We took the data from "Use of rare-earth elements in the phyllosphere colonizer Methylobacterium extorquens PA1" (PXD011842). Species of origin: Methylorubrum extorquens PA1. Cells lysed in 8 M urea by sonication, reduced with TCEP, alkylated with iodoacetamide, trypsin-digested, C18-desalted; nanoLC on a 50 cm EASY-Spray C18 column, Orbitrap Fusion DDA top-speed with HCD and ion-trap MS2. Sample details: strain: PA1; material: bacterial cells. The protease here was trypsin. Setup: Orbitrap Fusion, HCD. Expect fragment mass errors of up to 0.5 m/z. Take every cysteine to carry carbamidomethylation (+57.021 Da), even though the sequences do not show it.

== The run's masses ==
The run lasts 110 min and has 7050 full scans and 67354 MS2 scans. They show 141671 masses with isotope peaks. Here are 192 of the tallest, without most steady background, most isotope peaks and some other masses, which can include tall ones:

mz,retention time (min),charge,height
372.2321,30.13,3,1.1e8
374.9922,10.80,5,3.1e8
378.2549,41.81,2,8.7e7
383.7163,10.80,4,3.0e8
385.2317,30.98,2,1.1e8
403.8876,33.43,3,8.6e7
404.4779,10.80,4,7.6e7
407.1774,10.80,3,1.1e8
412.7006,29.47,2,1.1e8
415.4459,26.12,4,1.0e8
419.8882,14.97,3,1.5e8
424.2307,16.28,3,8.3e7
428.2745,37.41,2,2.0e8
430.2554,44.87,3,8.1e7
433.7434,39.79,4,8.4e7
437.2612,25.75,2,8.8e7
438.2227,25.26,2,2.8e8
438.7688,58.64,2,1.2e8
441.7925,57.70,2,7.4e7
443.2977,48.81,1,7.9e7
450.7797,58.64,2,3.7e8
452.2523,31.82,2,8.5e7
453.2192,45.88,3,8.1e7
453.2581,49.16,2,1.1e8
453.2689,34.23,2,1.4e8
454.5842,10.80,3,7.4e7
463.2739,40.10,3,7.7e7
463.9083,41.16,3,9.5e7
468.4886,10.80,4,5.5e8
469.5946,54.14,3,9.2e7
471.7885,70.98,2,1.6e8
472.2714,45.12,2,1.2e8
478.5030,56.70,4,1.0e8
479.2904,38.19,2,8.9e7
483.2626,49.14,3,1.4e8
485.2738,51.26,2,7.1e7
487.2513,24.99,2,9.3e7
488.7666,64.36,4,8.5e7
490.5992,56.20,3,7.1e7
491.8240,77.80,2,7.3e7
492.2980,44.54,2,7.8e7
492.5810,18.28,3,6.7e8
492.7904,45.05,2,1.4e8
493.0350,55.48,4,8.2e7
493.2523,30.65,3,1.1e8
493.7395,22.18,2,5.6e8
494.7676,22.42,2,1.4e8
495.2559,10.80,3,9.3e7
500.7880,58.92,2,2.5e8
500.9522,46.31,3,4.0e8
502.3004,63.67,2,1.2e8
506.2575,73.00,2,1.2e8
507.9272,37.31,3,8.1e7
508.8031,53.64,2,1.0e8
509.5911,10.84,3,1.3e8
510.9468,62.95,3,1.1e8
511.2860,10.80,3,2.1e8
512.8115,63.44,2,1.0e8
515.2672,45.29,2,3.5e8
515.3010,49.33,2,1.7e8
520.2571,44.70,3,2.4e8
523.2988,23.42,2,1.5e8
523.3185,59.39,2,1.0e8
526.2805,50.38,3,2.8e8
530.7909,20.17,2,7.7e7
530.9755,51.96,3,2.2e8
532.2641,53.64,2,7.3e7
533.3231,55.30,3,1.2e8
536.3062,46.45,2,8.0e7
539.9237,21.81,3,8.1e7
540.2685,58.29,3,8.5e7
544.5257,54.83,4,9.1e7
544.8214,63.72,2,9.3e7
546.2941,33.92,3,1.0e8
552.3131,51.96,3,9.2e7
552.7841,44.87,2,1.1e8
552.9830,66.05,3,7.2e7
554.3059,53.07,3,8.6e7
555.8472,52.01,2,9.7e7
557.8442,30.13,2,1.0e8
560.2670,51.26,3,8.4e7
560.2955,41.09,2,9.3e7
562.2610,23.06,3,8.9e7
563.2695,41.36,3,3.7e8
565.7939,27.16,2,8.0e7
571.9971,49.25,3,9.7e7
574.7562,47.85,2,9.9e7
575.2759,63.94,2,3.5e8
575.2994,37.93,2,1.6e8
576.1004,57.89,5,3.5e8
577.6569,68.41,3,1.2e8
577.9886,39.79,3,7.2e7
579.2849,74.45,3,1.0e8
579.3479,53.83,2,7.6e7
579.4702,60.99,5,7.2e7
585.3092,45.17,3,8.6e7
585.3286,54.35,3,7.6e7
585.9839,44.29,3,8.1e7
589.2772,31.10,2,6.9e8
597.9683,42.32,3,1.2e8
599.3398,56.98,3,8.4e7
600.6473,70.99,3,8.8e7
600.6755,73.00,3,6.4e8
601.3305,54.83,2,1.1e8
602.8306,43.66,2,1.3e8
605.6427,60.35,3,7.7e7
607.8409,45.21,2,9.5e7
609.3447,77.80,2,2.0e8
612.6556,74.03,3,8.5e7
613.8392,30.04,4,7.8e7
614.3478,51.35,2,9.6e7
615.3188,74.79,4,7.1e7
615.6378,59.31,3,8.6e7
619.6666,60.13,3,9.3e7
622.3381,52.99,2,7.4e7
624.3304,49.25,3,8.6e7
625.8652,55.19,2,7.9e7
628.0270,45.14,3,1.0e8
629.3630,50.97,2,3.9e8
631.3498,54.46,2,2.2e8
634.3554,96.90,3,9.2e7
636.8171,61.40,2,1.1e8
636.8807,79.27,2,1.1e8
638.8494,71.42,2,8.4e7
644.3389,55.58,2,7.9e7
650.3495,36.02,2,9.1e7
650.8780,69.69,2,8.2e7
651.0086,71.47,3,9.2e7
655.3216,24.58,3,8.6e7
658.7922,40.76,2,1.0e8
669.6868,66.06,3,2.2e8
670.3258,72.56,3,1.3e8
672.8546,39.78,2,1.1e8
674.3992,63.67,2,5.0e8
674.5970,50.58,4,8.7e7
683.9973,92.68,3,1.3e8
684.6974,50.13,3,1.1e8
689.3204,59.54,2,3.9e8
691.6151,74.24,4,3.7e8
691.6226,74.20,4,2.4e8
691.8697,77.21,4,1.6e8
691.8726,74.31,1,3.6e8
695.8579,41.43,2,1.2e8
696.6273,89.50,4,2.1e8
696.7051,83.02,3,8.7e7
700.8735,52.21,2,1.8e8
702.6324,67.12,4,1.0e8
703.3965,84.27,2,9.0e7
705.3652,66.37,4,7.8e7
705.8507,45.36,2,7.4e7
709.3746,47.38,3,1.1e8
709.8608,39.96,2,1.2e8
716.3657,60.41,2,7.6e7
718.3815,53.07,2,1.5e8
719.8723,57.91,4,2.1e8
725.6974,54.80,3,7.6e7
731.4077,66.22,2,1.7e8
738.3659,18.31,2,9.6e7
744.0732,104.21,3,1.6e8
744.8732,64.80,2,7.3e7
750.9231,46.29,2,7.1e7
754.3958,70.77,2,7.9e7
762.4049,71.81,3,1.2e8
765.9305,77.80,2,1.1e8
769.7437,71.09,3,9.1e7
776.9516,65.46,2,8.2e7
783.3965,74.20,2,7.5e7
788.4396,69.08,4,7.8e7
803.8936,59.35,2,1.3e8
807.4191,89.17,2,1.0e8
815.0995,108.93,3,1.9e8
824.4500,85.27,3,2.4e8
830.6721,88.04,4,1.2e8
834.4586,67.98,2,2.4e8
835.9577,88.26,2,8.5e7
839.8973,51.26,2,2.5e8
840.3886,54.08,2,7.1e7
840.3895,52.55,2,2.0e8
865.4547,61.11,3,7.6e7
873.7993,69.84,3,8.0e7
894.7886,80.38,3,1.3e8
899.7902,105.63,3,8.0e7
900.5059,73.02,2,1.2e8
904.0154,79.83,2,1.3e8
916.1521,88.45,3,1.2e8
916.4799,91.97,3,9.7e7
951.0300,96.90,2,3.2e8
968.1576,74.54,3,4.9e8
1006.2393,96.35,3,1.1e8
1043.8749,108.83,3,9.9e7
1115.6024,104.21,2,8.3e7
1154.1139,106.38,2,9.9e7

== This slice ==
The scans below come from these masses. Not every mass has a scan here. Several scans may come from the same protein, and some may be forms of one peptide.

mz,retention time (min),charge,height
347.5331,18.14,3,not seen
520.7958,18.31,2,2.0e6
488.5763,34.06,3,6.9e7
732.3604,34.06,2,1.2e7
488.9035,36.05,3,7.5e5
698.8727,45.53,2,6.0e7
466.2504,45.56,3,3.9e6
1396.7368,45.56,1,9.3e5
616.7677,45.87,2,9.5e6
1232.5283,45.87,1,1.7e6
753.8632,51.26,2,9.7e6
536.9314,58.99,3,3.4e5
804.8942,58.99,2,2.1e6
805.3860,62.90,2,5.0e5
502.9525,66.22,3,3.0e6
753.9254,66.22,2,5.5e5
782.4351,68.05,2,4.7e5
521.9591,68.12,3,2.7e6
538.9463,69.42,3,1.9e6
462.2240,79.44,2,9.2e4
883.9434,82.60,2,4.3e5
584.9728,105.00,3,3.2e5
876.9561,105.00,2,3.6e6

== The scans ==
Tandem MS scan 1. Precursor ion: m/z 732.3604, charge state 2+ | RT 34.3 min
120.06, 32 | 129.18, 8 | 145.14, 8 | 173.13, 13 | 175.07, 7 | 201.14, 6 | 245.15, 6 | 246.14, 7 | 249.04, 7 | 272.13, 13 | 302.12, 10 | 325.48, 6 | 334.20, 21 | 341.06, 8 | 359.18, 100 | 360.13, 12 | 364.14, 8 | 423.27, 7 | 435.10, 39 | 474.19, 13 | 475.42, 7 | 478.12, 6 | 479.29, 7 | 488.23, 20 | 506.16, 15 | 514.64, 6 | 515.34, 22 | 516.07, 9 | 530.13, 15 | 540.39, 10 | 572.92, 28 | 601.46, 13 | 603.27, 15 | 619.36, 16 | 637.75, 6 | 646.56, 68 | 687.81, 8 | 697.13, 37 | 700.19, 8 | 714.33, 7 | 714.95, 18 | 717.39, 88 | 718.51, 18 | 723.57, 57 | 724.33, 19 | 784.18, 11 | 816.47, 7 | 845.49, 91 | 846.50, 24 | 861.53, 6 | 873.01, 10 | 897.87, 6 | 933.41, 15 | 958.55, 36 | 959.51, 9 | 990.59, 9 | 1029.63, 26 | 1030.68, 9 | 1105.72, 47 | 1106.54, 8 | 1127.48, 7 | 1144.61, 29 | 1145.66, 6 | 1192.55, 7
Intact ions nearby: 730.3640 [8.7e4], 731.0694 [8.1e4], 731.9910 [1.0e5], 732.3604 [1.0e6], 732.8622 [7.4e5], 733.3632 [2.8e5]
Call: ATFDALKNEDSPR [99%]
Protein: Small ribosomal subunit protein uS5 (rpsE, A9W4S3, Methylorubrum extorquens)
Peak annotations:
120.06 imm. F
145.14 a2+
173.13 b2+
175.07 y1+
272.13 y2+
302.12 b3-H2O+
359.18 y3+
360.13 y3+ isotope
423.27 y7++
435.10 b4+
474.19 y4+
478.12 a5+
488.23 b5-H2O+
506.16 b5+
515.34 y9++
572.92 y10++
601.46 b6-H2O+
603.27 y5+
619.36 b6+
646.56 y11++
697.13 y12++
717.39 y6+
718.51 y6+ isotope
723.57 p-H2O++
845.49 y7+
846.50 y7+ isotope
861.53 b8+
958.55 y8+
959.51 y8+ isotope
990.59 b9+
1029.63 y9+
1030.68 y9+ isotope
1105.72 b10+
1106.54 b10+ isotope
1127.48 y10-NH3+
1144.61 y10+
1145.66 y10+ isotope
1192.55 b11+

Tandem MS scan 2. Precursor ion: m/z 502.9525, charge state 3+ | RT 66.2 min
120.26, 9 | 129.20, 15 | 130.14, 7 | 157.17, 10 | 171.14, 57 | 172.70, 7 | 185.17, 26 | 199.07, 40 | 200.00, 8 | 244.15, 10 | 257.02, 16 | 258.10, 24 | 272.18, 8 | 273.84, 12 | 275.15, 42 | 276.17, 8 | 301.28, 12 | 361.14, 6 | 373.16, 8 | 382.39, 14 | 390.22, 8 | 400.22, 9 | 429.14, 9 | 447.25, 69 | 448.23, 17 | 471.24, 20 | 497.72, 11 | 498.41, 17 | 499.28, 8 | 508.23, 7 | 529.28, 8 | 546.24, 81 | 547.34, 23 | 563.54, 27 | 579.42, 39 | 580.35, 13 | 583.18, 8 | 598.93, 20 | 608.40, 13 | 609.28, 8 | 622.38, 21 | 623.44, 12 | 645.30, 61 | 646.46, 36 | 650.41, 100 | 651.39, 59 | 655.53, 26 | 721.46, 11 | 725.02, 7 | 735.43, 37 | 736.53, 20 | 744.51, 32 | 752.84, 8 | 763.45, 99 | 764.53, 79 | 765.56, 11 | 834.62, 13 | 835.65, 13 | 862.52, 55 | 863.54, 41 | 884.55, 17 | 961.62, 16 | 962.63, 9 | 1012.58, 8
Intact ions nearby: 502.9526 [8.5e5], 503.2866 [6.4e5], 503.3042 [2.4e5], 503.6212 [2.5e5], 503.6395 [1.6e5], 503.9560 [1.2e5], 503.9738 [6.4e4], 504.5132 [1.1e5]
Call: RFGFAALVVVGDQK [99%]
Protein: Small ribosomal subunit protein uS5 (rpsE, A9W4S3, Methylorubrum extorquens)
Peak annotations:
129.20 a1+ or y1-H2O+
273.84 y5++
275.15 y2+
361.14 b3+
382.39 b7++
390.22 y3+
429.14 y8++ or y4-H2O+
447.25 y4+
448.23 y4+ isotope
508.23 b4+
529.28 y5-NH3+
546.24 y5+
547.34 y5+ isotope
579.42 b5+
580.35 b5+ isotope
622.38 a6+
645.30 y6+
650.41 b6+
744.51 y7+
763.45 b7+
862.52 b8+
961.62 b9+
962.63 b9+ isotope

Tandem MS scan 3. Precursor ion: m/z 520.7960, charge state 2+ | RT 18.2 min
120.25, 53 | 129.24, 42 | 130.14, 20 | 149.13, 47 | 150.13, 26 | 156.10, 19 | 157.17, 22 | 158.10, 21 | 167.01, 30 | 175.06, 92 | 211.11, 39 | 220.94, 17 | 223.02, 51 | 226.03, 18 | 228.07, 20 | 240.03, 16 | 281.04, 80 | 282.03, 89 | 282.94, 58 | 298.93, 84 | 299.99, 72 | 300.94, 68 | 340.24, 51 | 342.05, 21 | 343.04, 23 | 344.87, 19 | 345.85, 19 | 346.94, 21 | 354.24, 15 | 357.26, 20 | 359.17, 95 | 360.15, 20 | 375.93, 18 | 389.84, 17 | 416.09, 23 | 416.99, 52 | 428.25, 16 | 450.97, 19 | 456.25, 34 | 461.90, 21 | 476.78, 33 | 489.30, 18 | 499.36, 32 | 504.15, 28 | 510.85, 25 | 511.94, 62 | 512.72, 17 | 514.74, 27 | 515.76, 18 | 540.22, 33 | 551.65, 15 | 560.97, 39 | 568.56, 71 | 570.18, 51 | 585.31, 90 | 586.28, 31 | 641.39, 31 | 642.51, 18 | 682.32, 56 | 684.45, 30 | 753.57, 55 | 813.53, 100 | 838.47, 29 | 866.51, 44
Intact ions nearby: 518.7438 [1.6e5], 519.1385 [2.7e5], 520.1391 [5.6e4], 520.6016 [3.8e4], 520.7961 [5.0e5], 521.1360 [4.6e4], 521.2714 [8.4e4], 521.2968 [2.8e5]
Call: AREVPEAIR [99%]
Protein: Small ribosomal subunit protein uS5 (rpsE, A9W4S3, Methylorubrum extorquens)
Peak annotations:
157.17 y1-H2O+
175.06 y1+
211.11 b2-NH3+
228.07 b2+
357.26 b3+
359.17 y3+
360.15 y3+ isotope
428.25 a4+
456.25 b4+
511.94 p-H2O++
585.31 y5+
586.28 y5+ isotope
682.32 b6+
684.45 y6+
813.53 y7+
838.47 a8+
866.51 b8+

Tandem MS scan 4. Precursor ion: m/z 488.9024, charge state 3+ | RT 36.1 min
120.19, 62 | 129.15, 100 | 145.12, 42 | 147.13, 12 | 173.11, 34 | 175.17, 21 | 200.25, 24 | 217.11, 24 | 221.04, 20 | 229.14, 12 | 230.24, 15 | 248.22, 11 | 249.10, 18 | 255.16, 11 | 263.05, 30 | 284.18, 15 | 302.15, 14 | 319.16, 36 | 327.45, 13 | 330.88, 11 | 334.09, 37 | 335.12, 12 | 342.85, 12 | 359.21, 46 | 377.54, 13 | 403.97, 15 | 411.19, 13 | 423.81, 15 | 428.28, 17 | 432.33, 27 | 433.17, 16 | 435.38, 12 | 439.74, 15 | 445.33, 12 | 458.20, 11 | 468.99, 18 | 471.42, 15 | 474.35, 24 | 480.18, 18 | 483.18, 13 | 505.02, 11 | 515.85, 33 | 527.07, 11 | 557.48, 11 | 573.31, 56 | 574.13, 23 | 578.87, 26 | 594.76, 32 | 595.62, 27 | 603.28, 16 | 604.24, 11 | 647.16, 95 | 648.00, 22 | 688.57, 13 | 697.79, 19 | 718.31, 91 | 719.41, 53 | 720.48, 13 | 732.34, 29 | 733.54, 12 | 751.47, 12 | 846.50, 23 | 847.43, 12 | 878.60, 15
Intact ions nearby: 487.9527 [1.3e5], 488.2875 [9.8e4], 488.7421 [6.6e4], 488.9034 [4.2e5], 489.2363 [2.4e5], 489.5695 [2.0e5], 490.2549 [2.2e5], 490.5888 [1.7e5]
Against scan 1, this peptide measures about 0.98 Da heavier. Shared peaks include that scan's b2+, y1+, y3+, y4+, y5+ and y10++.
Call: ATFDALKN[Deamidated]EDSPR [98%]
Protein: Small ribosomal subunit protein uS5 (rpsE, A9W4S3, Methylorubrum extorquens)
Peak annotations:
120.19 imm. F
145.12 a2+
173.11 b2+
175.17 y1+
255.16 y2-NH3+
302.15 b3-H2O+ or y5++
359.21 y3+
423.81 y7++
474.35 y4+
480.18 y8++
483.18 p-H2O+++
515.85 y9++
573.31 y10++
603.28 y5+
647.16 y11++
718.31 y6+
719.41 y6+ isotope
846.50 y7+
847.43 y7+ isotope

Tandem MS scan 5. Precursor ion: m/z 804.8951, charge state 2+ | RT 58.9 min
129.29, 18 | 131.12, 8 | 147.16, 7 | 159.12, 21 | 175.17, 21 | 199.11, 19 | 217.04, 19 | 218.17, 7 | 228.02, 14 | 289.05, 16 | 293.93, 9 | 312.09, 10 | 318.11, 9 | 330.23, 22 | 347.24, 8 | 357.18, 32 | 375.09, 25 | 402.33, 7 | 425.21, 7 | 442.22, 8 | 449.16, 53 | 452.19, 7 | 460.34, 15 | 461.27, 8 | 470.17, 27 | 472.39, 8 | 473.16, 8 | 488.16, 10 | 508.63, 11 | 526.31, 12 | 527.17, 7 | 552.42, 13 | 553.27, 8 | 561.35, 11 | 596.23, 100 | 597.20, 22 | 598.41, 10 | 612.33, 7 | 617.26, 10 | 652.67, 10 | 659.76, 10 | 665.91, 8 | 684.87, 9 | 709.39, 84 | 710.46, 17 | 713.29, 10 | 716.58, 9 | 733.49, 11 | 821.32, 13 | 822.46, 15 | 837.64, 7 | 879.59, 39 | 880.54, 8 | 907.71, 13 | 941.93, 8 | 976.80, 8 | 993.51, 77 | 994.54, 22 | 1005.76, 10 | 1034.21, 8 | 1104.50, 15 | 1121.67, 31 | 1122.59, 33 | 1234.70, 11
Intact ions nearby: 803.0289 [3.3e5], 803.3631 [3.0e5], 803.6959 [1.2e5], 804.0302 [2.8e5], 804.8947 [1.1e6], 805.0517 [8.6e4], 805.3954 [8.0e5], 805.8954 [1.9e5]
Call: SASELQNGIIFCNR [99%]
Protein: DEAD-box ATP-dependent RNA helicase RhpA (KEC54_22425, A0AAX3WCS8, Methylorubrum extorquens)
Peak annotations:
131.12 a2+
159.12 b2+
175.17 y1+
228.02 b3-H2O+
289.05 y2+
347.24 a4+
357.18 b4-H2O+
375.09 b4+
449.16 y3+
460.34 a5+
470.17 b5-H2O+
488.16 b5+
561.35 y9++
596.23 y4+
597.20 y4+ isotope
709.39 y5+
710.46 y5+ isotope
713.29 b7-NH3+
822.46 y6+
879.59 y7+
880.54 y7+ isotope
993.51 y8+
994.54 y8+ isotope
1104.50 y9-NH3+
1121.67 y9+
1234.70 y10+

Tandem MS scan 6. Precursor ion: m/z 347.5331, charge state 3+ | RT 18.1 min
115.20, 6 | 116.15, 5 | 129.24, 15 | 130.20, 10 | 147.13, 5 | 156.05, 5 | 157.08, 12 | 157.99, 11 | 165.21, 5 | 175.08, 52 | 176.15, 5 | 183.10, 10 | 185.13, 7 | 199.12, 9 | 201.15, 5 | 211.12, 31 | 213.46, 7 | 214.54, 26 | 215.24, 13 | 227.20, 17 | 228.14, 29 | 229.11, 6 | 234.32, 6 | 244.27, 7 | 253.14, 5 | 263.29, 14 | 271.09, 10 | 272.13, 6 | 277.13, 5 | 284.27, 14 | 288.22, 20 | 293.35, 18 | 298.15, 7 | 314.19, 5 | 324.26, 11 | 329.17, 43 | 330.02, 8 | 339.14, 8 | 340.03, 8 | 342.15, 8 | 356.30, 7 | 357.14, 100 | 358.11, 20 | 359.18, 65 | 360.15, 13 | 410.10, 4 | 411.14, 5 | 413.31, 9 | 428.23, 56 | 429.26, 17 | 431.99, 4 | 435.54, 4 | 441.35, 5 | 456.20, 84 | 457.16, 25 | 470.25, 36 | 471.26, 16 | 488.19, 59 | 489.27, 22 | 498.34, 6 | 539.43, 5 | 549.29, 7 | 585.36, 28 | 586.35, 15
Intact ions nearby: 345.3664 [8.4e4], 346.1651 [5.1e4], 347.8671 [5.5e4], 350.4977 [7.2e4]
The same neutral mass as scan 3, at another charge and at about the same time. Shared peaks include scan 3's b2+, b3+, b4+, y1+, y3+ and y5+.
Call: AREVPEAIR [99%]
Protein: Small ribosomal subunit protein uS5 (rpsE, A9W4S3, Methylorubrum extorquens)
Peak annotations:
157.08 y1-H2O+
175.08 y1+
211.12 b2-NH3+
228.14 b2+
277.13 b5++
288.22 y2+
293.35 y5++
329.17 a3+
339.14 b3-H2O+
357.14 b3+
358.11 b3+ isotope
359.18 y3+
360.15 y3+ isotope
456.20 b4+
457.16 b4+ isotope
488.19 y4+
489.27 y4+ isotope
585.36 y5+

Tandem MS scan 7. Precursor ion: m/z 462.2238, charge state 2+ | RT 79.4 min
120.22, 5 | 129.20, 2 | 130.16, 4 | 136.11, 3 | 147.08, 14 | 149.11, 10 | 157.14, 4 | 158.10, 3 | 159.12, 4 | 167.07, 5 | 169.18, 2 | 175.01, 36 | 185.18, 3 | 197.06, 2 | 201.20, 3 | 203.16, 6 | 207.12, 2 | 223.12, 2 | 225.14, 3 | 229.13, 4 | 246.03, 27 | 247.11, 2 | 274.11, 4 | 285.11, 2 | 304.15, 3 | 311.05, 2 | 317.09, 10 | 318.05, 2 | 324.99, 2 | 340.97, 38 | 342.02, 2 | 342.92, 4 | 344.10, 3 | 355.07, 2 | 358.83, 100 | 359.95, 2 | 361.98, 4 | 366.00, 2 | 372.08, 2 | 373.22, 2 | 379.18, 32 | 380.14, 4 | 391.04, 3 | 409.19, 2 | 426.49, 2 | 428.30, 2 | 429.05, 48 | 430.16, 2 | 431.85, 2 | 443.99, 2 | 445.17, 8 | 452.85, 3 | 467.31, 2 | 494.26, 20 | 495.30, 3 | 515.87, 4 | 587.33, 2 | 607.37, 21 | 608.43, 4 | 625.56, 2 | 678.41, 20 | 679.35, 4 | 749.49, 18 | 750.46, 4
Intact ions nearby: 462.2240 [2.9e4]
Call: [Carbamyl]-MAALDGFR [80%]
Protein: DEAD-box ATP-dependent RNA helicase RhpA (KEC54_22425, A0AAX3WCS8, Methylorubrum extorquens), if the peptide is right
Peak annotations:
120.22 imm. F
147.08 a1+
157.14 y1-H2O+
175.01 b1+ or y1+
246.03 b2+
317.09 b3+
379.18 y3+
380.14 y3+ isotope
494.26 y4+
495.30 y4+ isotope
607.37 y5+
608.43 y5+ isotope
678.41 y6+
679.35 y6+ isotope
749.49 y7+
750.46 y7+ isotope

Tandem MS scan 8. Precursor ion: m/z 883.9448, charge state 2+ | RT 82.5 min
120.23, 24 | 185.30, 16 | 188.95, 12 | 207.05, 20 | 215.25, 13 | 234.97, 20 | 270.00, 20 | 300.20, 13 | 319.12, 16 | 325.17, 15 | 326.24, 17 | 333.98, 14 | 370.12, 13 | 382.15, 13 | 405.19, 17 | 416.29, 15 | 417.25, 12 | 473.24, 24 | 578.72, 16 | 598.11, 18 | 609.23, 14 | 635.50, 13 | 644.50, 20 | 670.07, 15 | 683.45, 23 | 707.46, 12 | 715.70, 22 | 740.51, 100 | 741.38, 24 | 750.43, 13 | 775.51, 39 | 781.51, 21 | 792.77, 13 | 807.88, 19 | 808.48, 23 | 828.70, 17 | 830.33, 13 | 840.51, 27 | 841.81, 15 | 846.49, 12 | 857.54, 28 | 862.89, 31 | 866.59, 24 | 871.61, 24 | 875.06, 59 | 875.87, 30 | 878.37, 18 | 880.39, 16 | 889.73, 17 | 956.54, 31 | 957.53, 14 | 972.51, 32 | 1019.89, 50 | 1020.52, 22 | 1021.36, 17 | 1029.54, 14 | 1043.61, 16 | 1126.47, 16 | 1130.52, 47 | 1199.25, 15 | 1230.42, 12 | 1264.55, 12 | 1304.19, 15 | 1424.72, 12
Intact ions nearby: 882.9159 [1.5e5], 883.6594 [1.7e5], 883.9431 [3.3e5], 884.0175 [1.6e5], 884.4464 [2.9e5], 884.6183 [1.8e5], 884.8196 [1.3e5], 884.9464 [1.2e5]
Call: QTLFFSATMPPEIER [99%]
Protein: DEAD-box ATP-dependent RNA helicase RhpA (KEC54_22425, A0AAX3WCS8, Methylorubrum extorquens)
Peak annotations:
120.23 imm. F
325.17 b3-H2O+
326.24 b3-NH3+
473.24 b4-NH3+
707.46 b6-NH3+
740.51 y6+
741.38 y6+ isotope
871.61 y7+
875.06 p-H2O++
878.37 b8-H2O+
972.51 y8+
1043.61 y9+
1130.52 y10+
1424.72 y12+

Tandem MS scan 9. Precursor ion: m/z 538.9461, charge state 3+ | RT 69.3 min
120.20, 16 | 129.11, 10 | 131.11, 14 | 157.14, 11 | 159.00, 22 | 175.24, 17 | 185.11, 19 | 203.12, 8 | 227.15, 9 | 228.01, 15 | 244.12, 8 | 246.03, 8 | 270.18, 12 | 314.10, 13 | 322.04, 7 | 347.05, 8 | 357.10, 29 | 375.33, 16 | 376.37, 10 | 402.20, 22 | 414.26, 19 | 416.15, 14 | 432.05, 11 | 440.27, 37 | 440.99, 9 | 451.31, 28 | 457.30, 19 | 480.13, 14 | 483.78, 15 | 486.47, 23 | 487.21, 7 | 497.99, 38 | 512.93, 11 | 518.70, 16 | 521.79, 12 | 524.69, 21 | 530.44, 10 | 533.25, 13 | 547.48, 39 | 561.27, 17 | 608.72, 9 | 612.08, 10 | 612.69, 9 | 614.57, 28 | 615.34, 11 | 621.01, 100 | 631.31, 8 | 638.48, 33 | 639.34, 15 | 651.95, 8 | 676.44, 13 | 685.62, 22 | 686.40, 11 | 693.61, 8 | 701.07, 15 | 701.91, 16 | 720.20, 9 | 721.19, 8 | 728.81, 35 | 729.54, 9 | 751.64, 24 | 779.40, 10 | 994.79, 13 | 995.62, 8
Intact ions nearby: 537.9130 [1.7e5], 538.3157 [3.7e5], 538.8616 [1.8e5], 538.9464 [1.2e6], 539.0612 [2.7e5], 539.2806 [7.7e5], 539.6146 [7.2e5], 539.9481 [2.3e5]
Call: [Carbamyl]-DSEFVDKLVHINR [90%]
Protein: Small ribosomal subunit protein uS5 (rpsE, A9W4S3, Methylorubrum extorquens)
Peak annotations:
120.20 imm. F
131.11 a1+
157.14 y1-H2O+
159.00 b1+
175.24 y1+
246.03 b2+
347.05 a3+
375.33 b3+
402.20 y3+
440.27 y7++
497.99 y8++
533.25 p-H2O+++
547.48 y9++
621.01 y10++
638.48 y5+
639.34 y5+ isotope
685.62 y11++
728.81 y12++
751.64 y6+
994.79 y8+
995.62 y8+ isotope

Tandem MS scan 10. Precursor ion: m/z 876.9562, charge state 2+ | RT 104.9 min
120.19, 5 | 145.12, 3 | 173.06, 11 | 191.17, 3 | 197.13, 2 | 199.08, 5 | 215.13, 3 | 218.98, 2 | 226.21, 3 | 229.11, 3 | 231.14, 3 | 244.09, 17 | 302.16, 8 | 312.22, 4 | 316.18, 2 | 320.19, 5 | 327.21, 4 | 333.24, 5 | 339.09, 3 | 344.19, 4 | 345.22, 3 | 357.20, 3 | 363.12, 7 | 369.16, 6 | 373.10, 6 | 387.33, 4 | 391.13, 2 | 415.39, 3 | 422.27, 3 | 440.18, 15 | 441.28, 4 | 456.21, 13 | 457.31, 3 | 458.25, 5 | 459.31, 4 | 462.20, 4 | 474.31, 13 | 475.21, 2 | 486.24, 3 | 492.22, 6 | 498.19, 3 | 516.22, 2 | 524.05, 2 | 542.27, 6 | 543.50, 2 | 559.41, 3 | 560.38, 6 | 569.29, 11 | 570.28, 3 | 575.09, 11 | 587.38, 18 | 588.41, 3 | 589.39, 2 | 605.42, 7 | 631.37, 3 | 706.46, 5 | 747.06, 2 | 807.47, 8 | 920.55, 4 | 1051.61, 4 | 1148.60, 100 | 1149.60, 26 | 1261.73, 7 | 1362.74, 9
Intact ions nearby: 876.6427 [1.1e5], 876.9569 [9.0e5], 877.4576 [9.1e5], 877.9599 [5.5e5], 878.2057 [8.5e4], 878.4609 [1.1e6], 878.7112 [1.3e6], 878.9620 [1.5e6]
Call: TAAFTLPMLTMLETGR [99%]
Protein: DEAD-box ATP-dependent RNA helicase RhpA (KEC54_22425, A0AAX3WCS8, Methylorubrum extorquens)
Peak annotations:
120.19 imm. F
145.12 a2+
173.06 b2+
215.13 y2-NH3+
226.21 b3-H2O+
244.09 b3+
316.18 y3-NH3+
333.24 y3+
363.12 a4+
373.10 b4-H2O+
391.13 b4+
462.20 y4+
474.31 b5-H2O+
475.21 b5-H2O+ isotope
492.22 b5+
575.09 y10++ or y5+
587.38 b6-H2O+
588.41 b6-H2O+ isotope
605.42 b6+
631.37 y11++
706.46 y6+
807.47 y7+
920.55 y8+
1051.61 y9+
1148.60 y10+
1149.60 y10+ isotope
1261.73 y11+
1362.74 y12+

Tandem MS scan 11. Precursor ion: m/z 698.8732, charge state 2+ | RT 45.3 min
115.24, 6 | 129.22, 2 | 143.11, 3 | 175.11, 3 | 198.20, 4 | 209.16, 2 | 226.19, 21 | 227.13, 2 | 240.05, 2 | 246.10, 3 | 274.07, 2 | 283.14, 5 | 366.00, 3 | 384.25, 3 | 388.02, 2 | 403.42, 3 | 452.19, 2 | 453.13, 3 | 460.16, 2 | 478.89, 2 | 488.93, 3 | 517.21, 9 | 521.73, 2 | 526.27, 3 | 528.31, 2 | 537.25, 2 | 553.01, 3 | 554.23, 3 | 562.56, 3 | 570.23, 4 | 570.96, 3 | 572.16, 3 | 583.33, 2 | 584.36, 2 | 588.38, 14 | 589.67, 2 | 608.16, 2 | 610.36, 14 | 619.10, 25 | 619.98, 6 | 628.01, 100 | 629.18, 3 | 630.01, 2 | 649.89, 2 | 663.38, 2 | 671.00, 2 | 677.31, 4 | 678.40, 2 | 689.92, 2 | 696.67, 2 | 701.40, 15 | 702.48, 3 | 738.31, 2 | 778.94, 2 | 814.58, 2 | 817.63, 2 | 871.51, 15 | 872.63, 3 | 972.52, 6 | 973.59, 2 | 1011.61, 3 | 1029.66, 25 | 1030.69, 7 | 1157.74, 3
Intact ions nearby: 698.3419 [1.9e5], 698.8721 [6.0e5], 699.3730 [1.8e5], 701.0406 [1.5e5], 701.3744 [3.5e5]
Call: AAPQGTGIIAGGPMR [99%]
Protein: Small ribosomal subunit protein uS5 (rpsE, A9W4S3, Methylorubrum extorquens)
Peak annotations:
115.24 a2+
143.11 b2+
175.11 y1+
240.05 b3+
403.42 y3+
517.21 y5+
526.27 b6+
583.33 b7+
588.38 y6+
619.10 y13-H2O++
628.01 y13++
663.38 y14++
701.40 y7+
702.48 y7+ isotope
814.58 y8+
871.51 y9+
872.63 y9+ isotope
972.52 y10+
973.59 y10+ isotope
1011.61 y11-H2O+
1029.66 y11+
1030.69 y11+ isotope
1157.74 y12+

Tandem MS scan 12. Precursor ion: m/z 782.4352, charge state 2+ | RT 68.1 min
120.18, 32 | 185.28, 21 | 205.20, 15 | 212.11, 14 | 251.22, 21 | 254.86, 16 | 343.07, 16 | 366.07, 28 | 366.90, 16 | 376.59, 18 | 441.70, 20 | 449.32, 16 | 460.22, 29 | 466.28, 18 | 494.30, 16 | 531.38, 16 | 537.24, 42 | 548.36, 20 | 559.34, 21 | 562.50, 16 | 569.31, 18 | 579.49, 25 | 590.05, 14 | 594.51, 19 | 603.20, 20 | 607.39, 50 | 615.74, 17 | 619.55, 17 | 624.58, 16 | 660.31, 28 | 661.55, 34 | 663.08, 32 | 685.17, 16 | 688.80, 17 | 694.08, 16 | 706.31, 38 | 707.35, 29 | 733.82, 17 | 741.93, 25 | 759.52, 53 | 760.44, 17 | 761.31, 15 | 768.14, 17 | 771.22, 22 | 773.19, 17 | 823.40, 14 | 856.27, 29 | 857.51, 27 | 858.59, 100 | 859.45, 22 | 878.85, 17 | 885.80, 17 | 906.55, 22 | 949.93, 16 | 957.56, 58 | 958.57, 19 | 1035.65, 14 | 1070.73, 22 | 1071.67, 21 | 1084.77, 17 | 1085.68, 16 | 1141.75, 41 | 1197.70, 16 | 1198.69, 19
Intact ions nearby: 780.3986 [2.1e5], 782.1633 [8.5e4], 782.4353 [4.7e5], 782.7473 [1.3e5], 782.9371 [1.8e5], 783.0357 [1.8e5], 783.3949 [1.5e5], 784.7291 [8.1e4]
Call: FGFAALVVVGDQKGR [99%]
Protein: Small ribosomal subunit protein uS5 (rpsE, A9W4S3, Methylorubrum extorquens)
Peak annotations:
205.20 b2+
466.28 a5+
494.30 b5+
579.49 a6+
607.39 b6+
660.31 y6+
759.52 y7+
760.44 y7+ isotope
858.59 y8+
859.45 y8+ isotope
957.56 y9+
958.57 y9+ isotope
1070.73 y10+
1141.75 y11+

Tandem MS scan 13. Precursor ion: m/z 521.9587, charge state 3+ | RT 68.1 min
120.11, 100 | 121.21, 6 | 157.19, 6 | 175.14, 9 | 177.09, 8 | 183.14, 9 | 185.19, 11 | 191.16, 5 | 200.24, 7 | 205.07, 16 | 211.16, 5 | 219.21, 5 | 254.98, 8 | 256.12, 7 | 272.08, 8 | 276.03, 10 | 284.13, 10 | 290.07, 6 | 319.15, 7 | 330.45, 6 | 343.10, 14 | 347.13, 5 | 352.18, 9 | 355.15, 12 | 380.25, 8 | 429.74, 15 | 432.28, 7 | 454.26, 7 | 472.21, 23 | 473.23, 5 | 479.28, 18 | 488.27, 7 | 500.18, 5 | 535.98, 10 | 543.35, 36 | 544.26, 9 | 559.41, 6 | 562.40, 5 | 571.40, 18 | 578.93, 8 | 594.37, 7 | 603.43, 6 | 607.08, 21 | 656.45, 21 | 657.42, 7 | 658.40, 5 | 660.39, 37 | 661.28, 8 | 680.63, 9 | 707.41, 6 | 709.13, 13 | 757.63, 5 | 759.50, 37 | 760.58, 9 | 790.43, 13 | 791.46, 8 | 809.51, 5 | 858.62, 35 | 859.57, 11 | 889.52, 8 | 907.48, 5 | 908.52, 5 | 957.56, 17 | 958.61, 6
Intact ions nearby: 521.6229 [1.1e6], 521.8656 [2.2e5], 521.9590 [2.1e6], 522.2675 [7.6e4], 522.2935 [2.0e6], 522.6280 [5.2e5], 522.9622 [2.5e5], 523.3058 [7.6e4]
The same neutral mass as scan 12, at another charge and at about the same time. Shared peaks include scan 12's b2+, y6+, y7+, y8+ and y9+.
Call: FGFAALVVVGDQKGR [99%]
Protein: Small ribosomal subunit protein uS5 (rpsE, A9W4S3, Methylorubrum extorquens)
Peak annotations:
120.11 imm. F
157.19 y1-H2O+
175.14 y1+
177.09 a2+
205.07 b2+
352.18 b3+
380.25 y7++
429.74 y8++
479.28 y9++
488.27 y4+
535.98 y10++
571.40 y11++
603.43 y5+
607.08 y12++
660.39 y6+
661.28 y6+ isotope
680.63 y13++
709.13 y14++
759.50 y7+
760.58 y7+ isotope
858.62 y8+
859.57 y8+ isotope
957.56 y9+
958.61 y9+ isotope

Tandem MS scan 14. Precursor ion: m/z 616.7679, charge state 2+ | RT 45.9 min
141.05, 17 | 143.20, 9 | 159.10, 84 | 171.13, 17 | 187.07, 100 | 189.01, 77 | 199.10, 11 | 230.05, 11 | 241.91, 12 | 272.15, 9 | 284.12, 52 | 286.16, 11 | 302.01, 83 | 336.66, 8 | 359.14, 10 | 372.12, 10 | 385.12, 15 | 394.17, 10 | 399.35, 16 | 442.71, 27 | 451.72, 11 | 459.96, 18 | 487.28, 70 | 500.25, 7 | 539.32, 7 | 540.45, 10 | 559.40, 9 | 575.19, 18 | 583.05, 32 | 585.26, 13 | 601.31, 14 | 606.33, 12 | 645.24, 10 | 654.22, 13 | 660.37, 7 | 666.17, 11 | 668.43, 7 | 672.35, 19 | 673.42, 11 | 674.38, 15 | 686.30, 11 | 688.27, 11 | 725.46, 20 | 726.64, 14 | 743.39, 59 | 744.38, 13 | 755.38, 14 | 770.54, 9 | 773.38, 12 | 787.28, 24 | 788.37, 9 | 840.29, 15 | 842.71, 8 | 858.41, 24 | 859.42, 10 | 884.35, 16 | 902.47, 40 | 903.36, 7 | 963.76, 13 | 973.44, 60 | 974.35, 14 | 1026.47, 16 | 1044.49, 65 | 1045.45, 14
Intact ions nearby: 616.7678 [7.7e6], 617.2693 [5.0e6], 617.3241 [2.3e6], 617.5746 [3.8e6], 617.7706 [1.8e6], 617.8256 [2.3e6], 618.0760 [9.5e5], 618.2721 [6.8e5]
Call: DADPADTSEAAVA [99%]
Protein: Small ribosomal subunit protein uS5 (rpsE, A9W4S3, Methylorubrum extorquens)
Peak annotations:
159.10 a2+
171.13 y2-H2O+
187.07 b2+
189.01 y2+
284.12 b3-H2O+
302.01 b3+
399.35 b4+
585.26 b6+
668.43 b7-H2O+
686.30 b7+
755.38 b8-H2O+
773.38 b8+
884.35 b9-H2O+
902.47 b9+
903.36 b9+ isotope
973.44 b10+
974.35 b10+ isotope
1026.47 b11-H2O+
1044.49 b11+
1045.45 b11+ isotope

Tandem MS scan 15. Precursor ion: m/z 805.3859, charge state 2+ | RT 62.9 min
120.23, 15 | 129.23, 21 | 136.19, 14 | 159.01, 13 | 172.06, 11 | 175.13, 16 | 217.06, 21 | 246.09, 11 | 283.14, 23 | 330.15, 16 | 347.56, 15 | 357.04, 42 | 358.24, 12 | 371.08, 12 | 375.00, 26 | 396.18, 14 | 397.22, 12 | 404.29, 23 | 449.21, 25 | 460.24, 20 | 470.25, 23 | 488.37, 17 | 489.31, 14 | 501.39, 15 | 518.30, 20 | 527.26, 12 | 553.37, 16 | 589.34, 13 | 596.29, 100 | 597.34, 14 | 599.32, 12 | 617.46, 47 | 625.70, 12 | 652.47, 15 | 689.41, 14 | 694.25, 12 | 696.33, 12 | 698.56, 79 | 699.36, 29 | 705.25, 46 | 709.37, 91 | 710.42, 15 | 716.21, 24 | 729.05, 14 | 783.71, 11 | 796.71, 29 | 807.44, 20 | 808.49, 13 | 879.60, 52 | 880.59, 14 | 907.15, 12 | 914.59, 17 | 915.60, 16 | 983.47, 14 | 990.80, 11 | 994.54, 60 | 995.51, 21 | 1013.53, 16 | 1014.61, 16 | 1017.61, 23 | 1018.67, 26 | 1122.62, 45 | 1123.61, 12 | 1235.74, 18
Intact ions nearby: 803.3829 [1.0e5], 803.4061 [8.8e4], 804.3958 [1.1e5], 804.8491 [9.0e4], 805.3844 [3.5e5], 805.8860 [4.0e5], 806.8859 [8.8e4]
Compared with scan 5, the neutral mass is about 0.98 Da heavier. Shared peaks include that scan's b2+, b5+, y1+, y3+, y4+, y5+ and y7+.
Call: SASELQN[Deamidated]GIIFCNR [98%]
Protein: DEAD-box ATP-dependent RNA helicase RhpA (KEC54_22425, A0AAX3WCS8, Methylorubrum extorquens)
Peak annotations:
120.23 imm. F
159.01 b2+
175.13 y1+
246.09 b3+
357.04 b4-H2O+
449.21 y3+
460.24 a5+
470.25 b5-H2O+
488.37 b5+
596.29 y4+
597.34 y4+ isotope
599.32 b6-NH3+
709.37 y5+
710.42 y5+ isotope
879.60 y7+
880.59 y7+ isotope
994.54 y8+
995.51 y8+ isotope
1014.61 b10+
1122.62 y9+
1123.61 y9+ isotope
1235.74 y10+

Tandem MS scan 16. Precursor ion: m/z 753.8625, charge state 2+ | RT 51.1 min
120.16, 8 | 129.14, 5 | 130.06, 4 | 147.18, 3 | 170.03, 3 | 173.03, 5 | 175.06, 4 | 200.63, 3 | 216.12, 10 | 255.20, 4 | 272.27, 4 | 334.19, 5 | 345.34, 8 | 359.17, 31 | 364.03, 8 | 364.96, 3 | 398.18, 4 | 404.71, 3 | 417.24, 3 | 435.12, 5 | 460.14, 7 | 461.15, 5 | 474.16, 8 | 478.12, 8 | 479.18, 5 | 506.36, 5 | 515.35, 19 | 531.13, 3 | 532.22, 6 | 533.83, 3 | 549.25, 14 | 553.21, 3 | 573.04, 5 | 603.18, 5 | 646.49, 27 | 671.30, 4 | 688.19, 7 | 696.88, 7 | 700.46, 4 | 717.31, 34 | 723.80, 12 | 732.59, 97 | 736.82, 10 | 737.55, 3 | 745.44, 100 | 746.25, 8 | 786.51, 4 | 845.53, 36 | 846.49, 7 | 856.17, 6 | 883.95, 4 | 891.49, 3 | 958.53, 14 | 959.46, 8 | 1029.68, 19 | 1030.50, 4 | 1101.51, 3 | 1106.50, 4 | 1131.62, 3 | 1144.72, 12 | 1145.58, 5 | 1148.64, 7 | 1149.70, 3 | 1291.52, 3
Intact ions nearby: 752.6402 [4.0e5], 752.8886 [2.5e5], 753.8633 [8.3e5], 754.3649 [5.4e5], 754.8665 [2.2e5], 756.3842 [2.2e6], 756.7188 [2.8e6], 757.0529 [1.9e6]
Against scan 1, this peptide measures about 43.00 Da heavier. Recurring here: scan 1's y7+, y8+, y9+, y9++, y10+, y10++, y11++ and y12++. Shifted by that mass: scan 1's b2+ to 216.12, b4+ to 478.12, b5+ to 549.25, b10+ to 1148.64.
Call: [Carbamyl]-ATFDALKNEDSPR [60%]
Protein: Small ribosomal subunit protein uS5 (rpsE, A9W4S3, Methylorubrum extorquens), if the peptide is right
Peak annotations:
120.16 imm. F
175.06 y1+
216.12 b2+
255.20 y2-NH3+
272.27 y2+
345.34 b3-H2O+
359.17 y3+
460.14 b4-H2O+
474.16 y4+
478.12 b4+
515.35 y9++
531.13 b5-H2O+
549.25 b5+
573.04 y10++
603.18 y5+
646.49 y11++
696.88 y12++
717.31 y6+
845.53 y7+
846.49 y7+ isotope
958.53 y8+
959.46 y8+ isotope
1029.68 y9+
1030.50 y9+ isotope
1131.62 b10-NH3+
1144.72 y10+
1145.58 y10+ isotope
1148.64 b10+
1149.70 b10+ isotope
1291.52 y11+

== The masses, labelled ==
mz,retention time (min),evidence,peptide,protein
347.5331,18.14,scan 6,AREVPEAIR,rpsE
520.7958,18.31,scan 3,AREVPEAIR,rpsE
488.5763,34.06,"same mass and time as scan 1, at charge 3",ATFDALKNEDSPR,rpsE
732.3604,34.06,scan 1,ATFDALKNEDSPR,rpsE
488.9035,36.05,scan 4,ATFDALKN[Deamidated]EDSPR,rpsE
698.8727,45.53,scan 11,AAPQGTGIIAGGPMR,rpsE
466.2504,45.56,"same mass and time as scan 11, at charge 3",AAPQGTGIIAGGPMR,rpsE
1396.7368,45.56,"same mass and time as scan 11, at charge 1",AAPQGTGIIAGGPMR,rpsE
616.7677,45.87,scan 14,DADPADTSEAAVA,rpsE
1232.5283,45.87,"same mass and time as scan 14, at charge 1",DADPADTSEAAVA,rpsE
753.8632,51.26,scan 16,[Carbamyl]-ATFDALKNEDSPR (uncertain),"rpsE, if the peptide is right"
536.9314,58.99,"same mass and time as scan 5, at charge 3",SASELQNGIIFCNR,DEAD-box ATP-dependent RNA helicase RhpA (A0AAX3WCS8)
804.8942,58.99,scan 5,SASELQNGIIFCNR,DEAD-box ATP-dependent RNA helicase RhpA (A0AAX3WCS8)
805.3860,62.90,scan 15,SASELQN[Deamidated]GIIFCNR,DEAD-box ATP-dependent RNA helicase RhpA (A0AAX3WCS8)
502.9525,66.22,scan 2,RFGFAALVVVGDQK,rpsE
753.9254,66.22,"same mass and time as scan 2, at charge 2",RFGFAALVVVGDQK,rpsE
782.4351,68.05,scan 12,FGFAALVVVGDQKGR,rpsE
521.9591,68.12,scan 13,FGFAALVVVGDQKGR,rpsE
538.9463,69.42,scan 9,[Carbamyl]-DSEFVDKLVHINR,rpsE
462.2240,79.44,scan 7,[Carbamyl]-MAALDGFR (uncertain),"DEAD-box ATP-dependent RNA helicase RhpA (A0AAX3WCS8), if the peptide is right"
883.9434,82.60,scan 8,QTLFFSATMPPEIER,DEAD-box ATP-dependent RNA helicase RhpA (A0AAX3WCS8)
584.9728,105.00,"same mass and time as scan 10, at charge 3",TAAFTLPMLTMLETGR,DEAD-box ATP-dependent RNA helicase RhpA (A0AAX3WCS8)
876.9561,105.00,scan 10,TAAFTLPMLTMLETGR,DEAD-box ATP-dependent RNA helicase RhpA (A0AAX3WCS8)

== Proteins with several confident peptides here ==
- Scans 1, 2, 3, 4, 6, 9, 11, 12, 13 and 14: 7 peptides of Small ribosomal subunit protein uS5 (rpsE, A9W4S3, Methylorubrum extorquens). These scans cover residues 17-29, 39-54, 62-70, 108-122, 149-161 and 180-192 of its 192 residues. Scan 16 may belong here too.
- Scans 5, 8, 10 and 15: 3 peptides of DEAD-box ATP-dependent RNA helicase RhpA (KEC54_22425, A0AAX3WCS8, Methylorubrum extorquens). These scans cover residues 52-67, 179-193 and 241-254 of its 519 residues. Scan 7 may belong here too.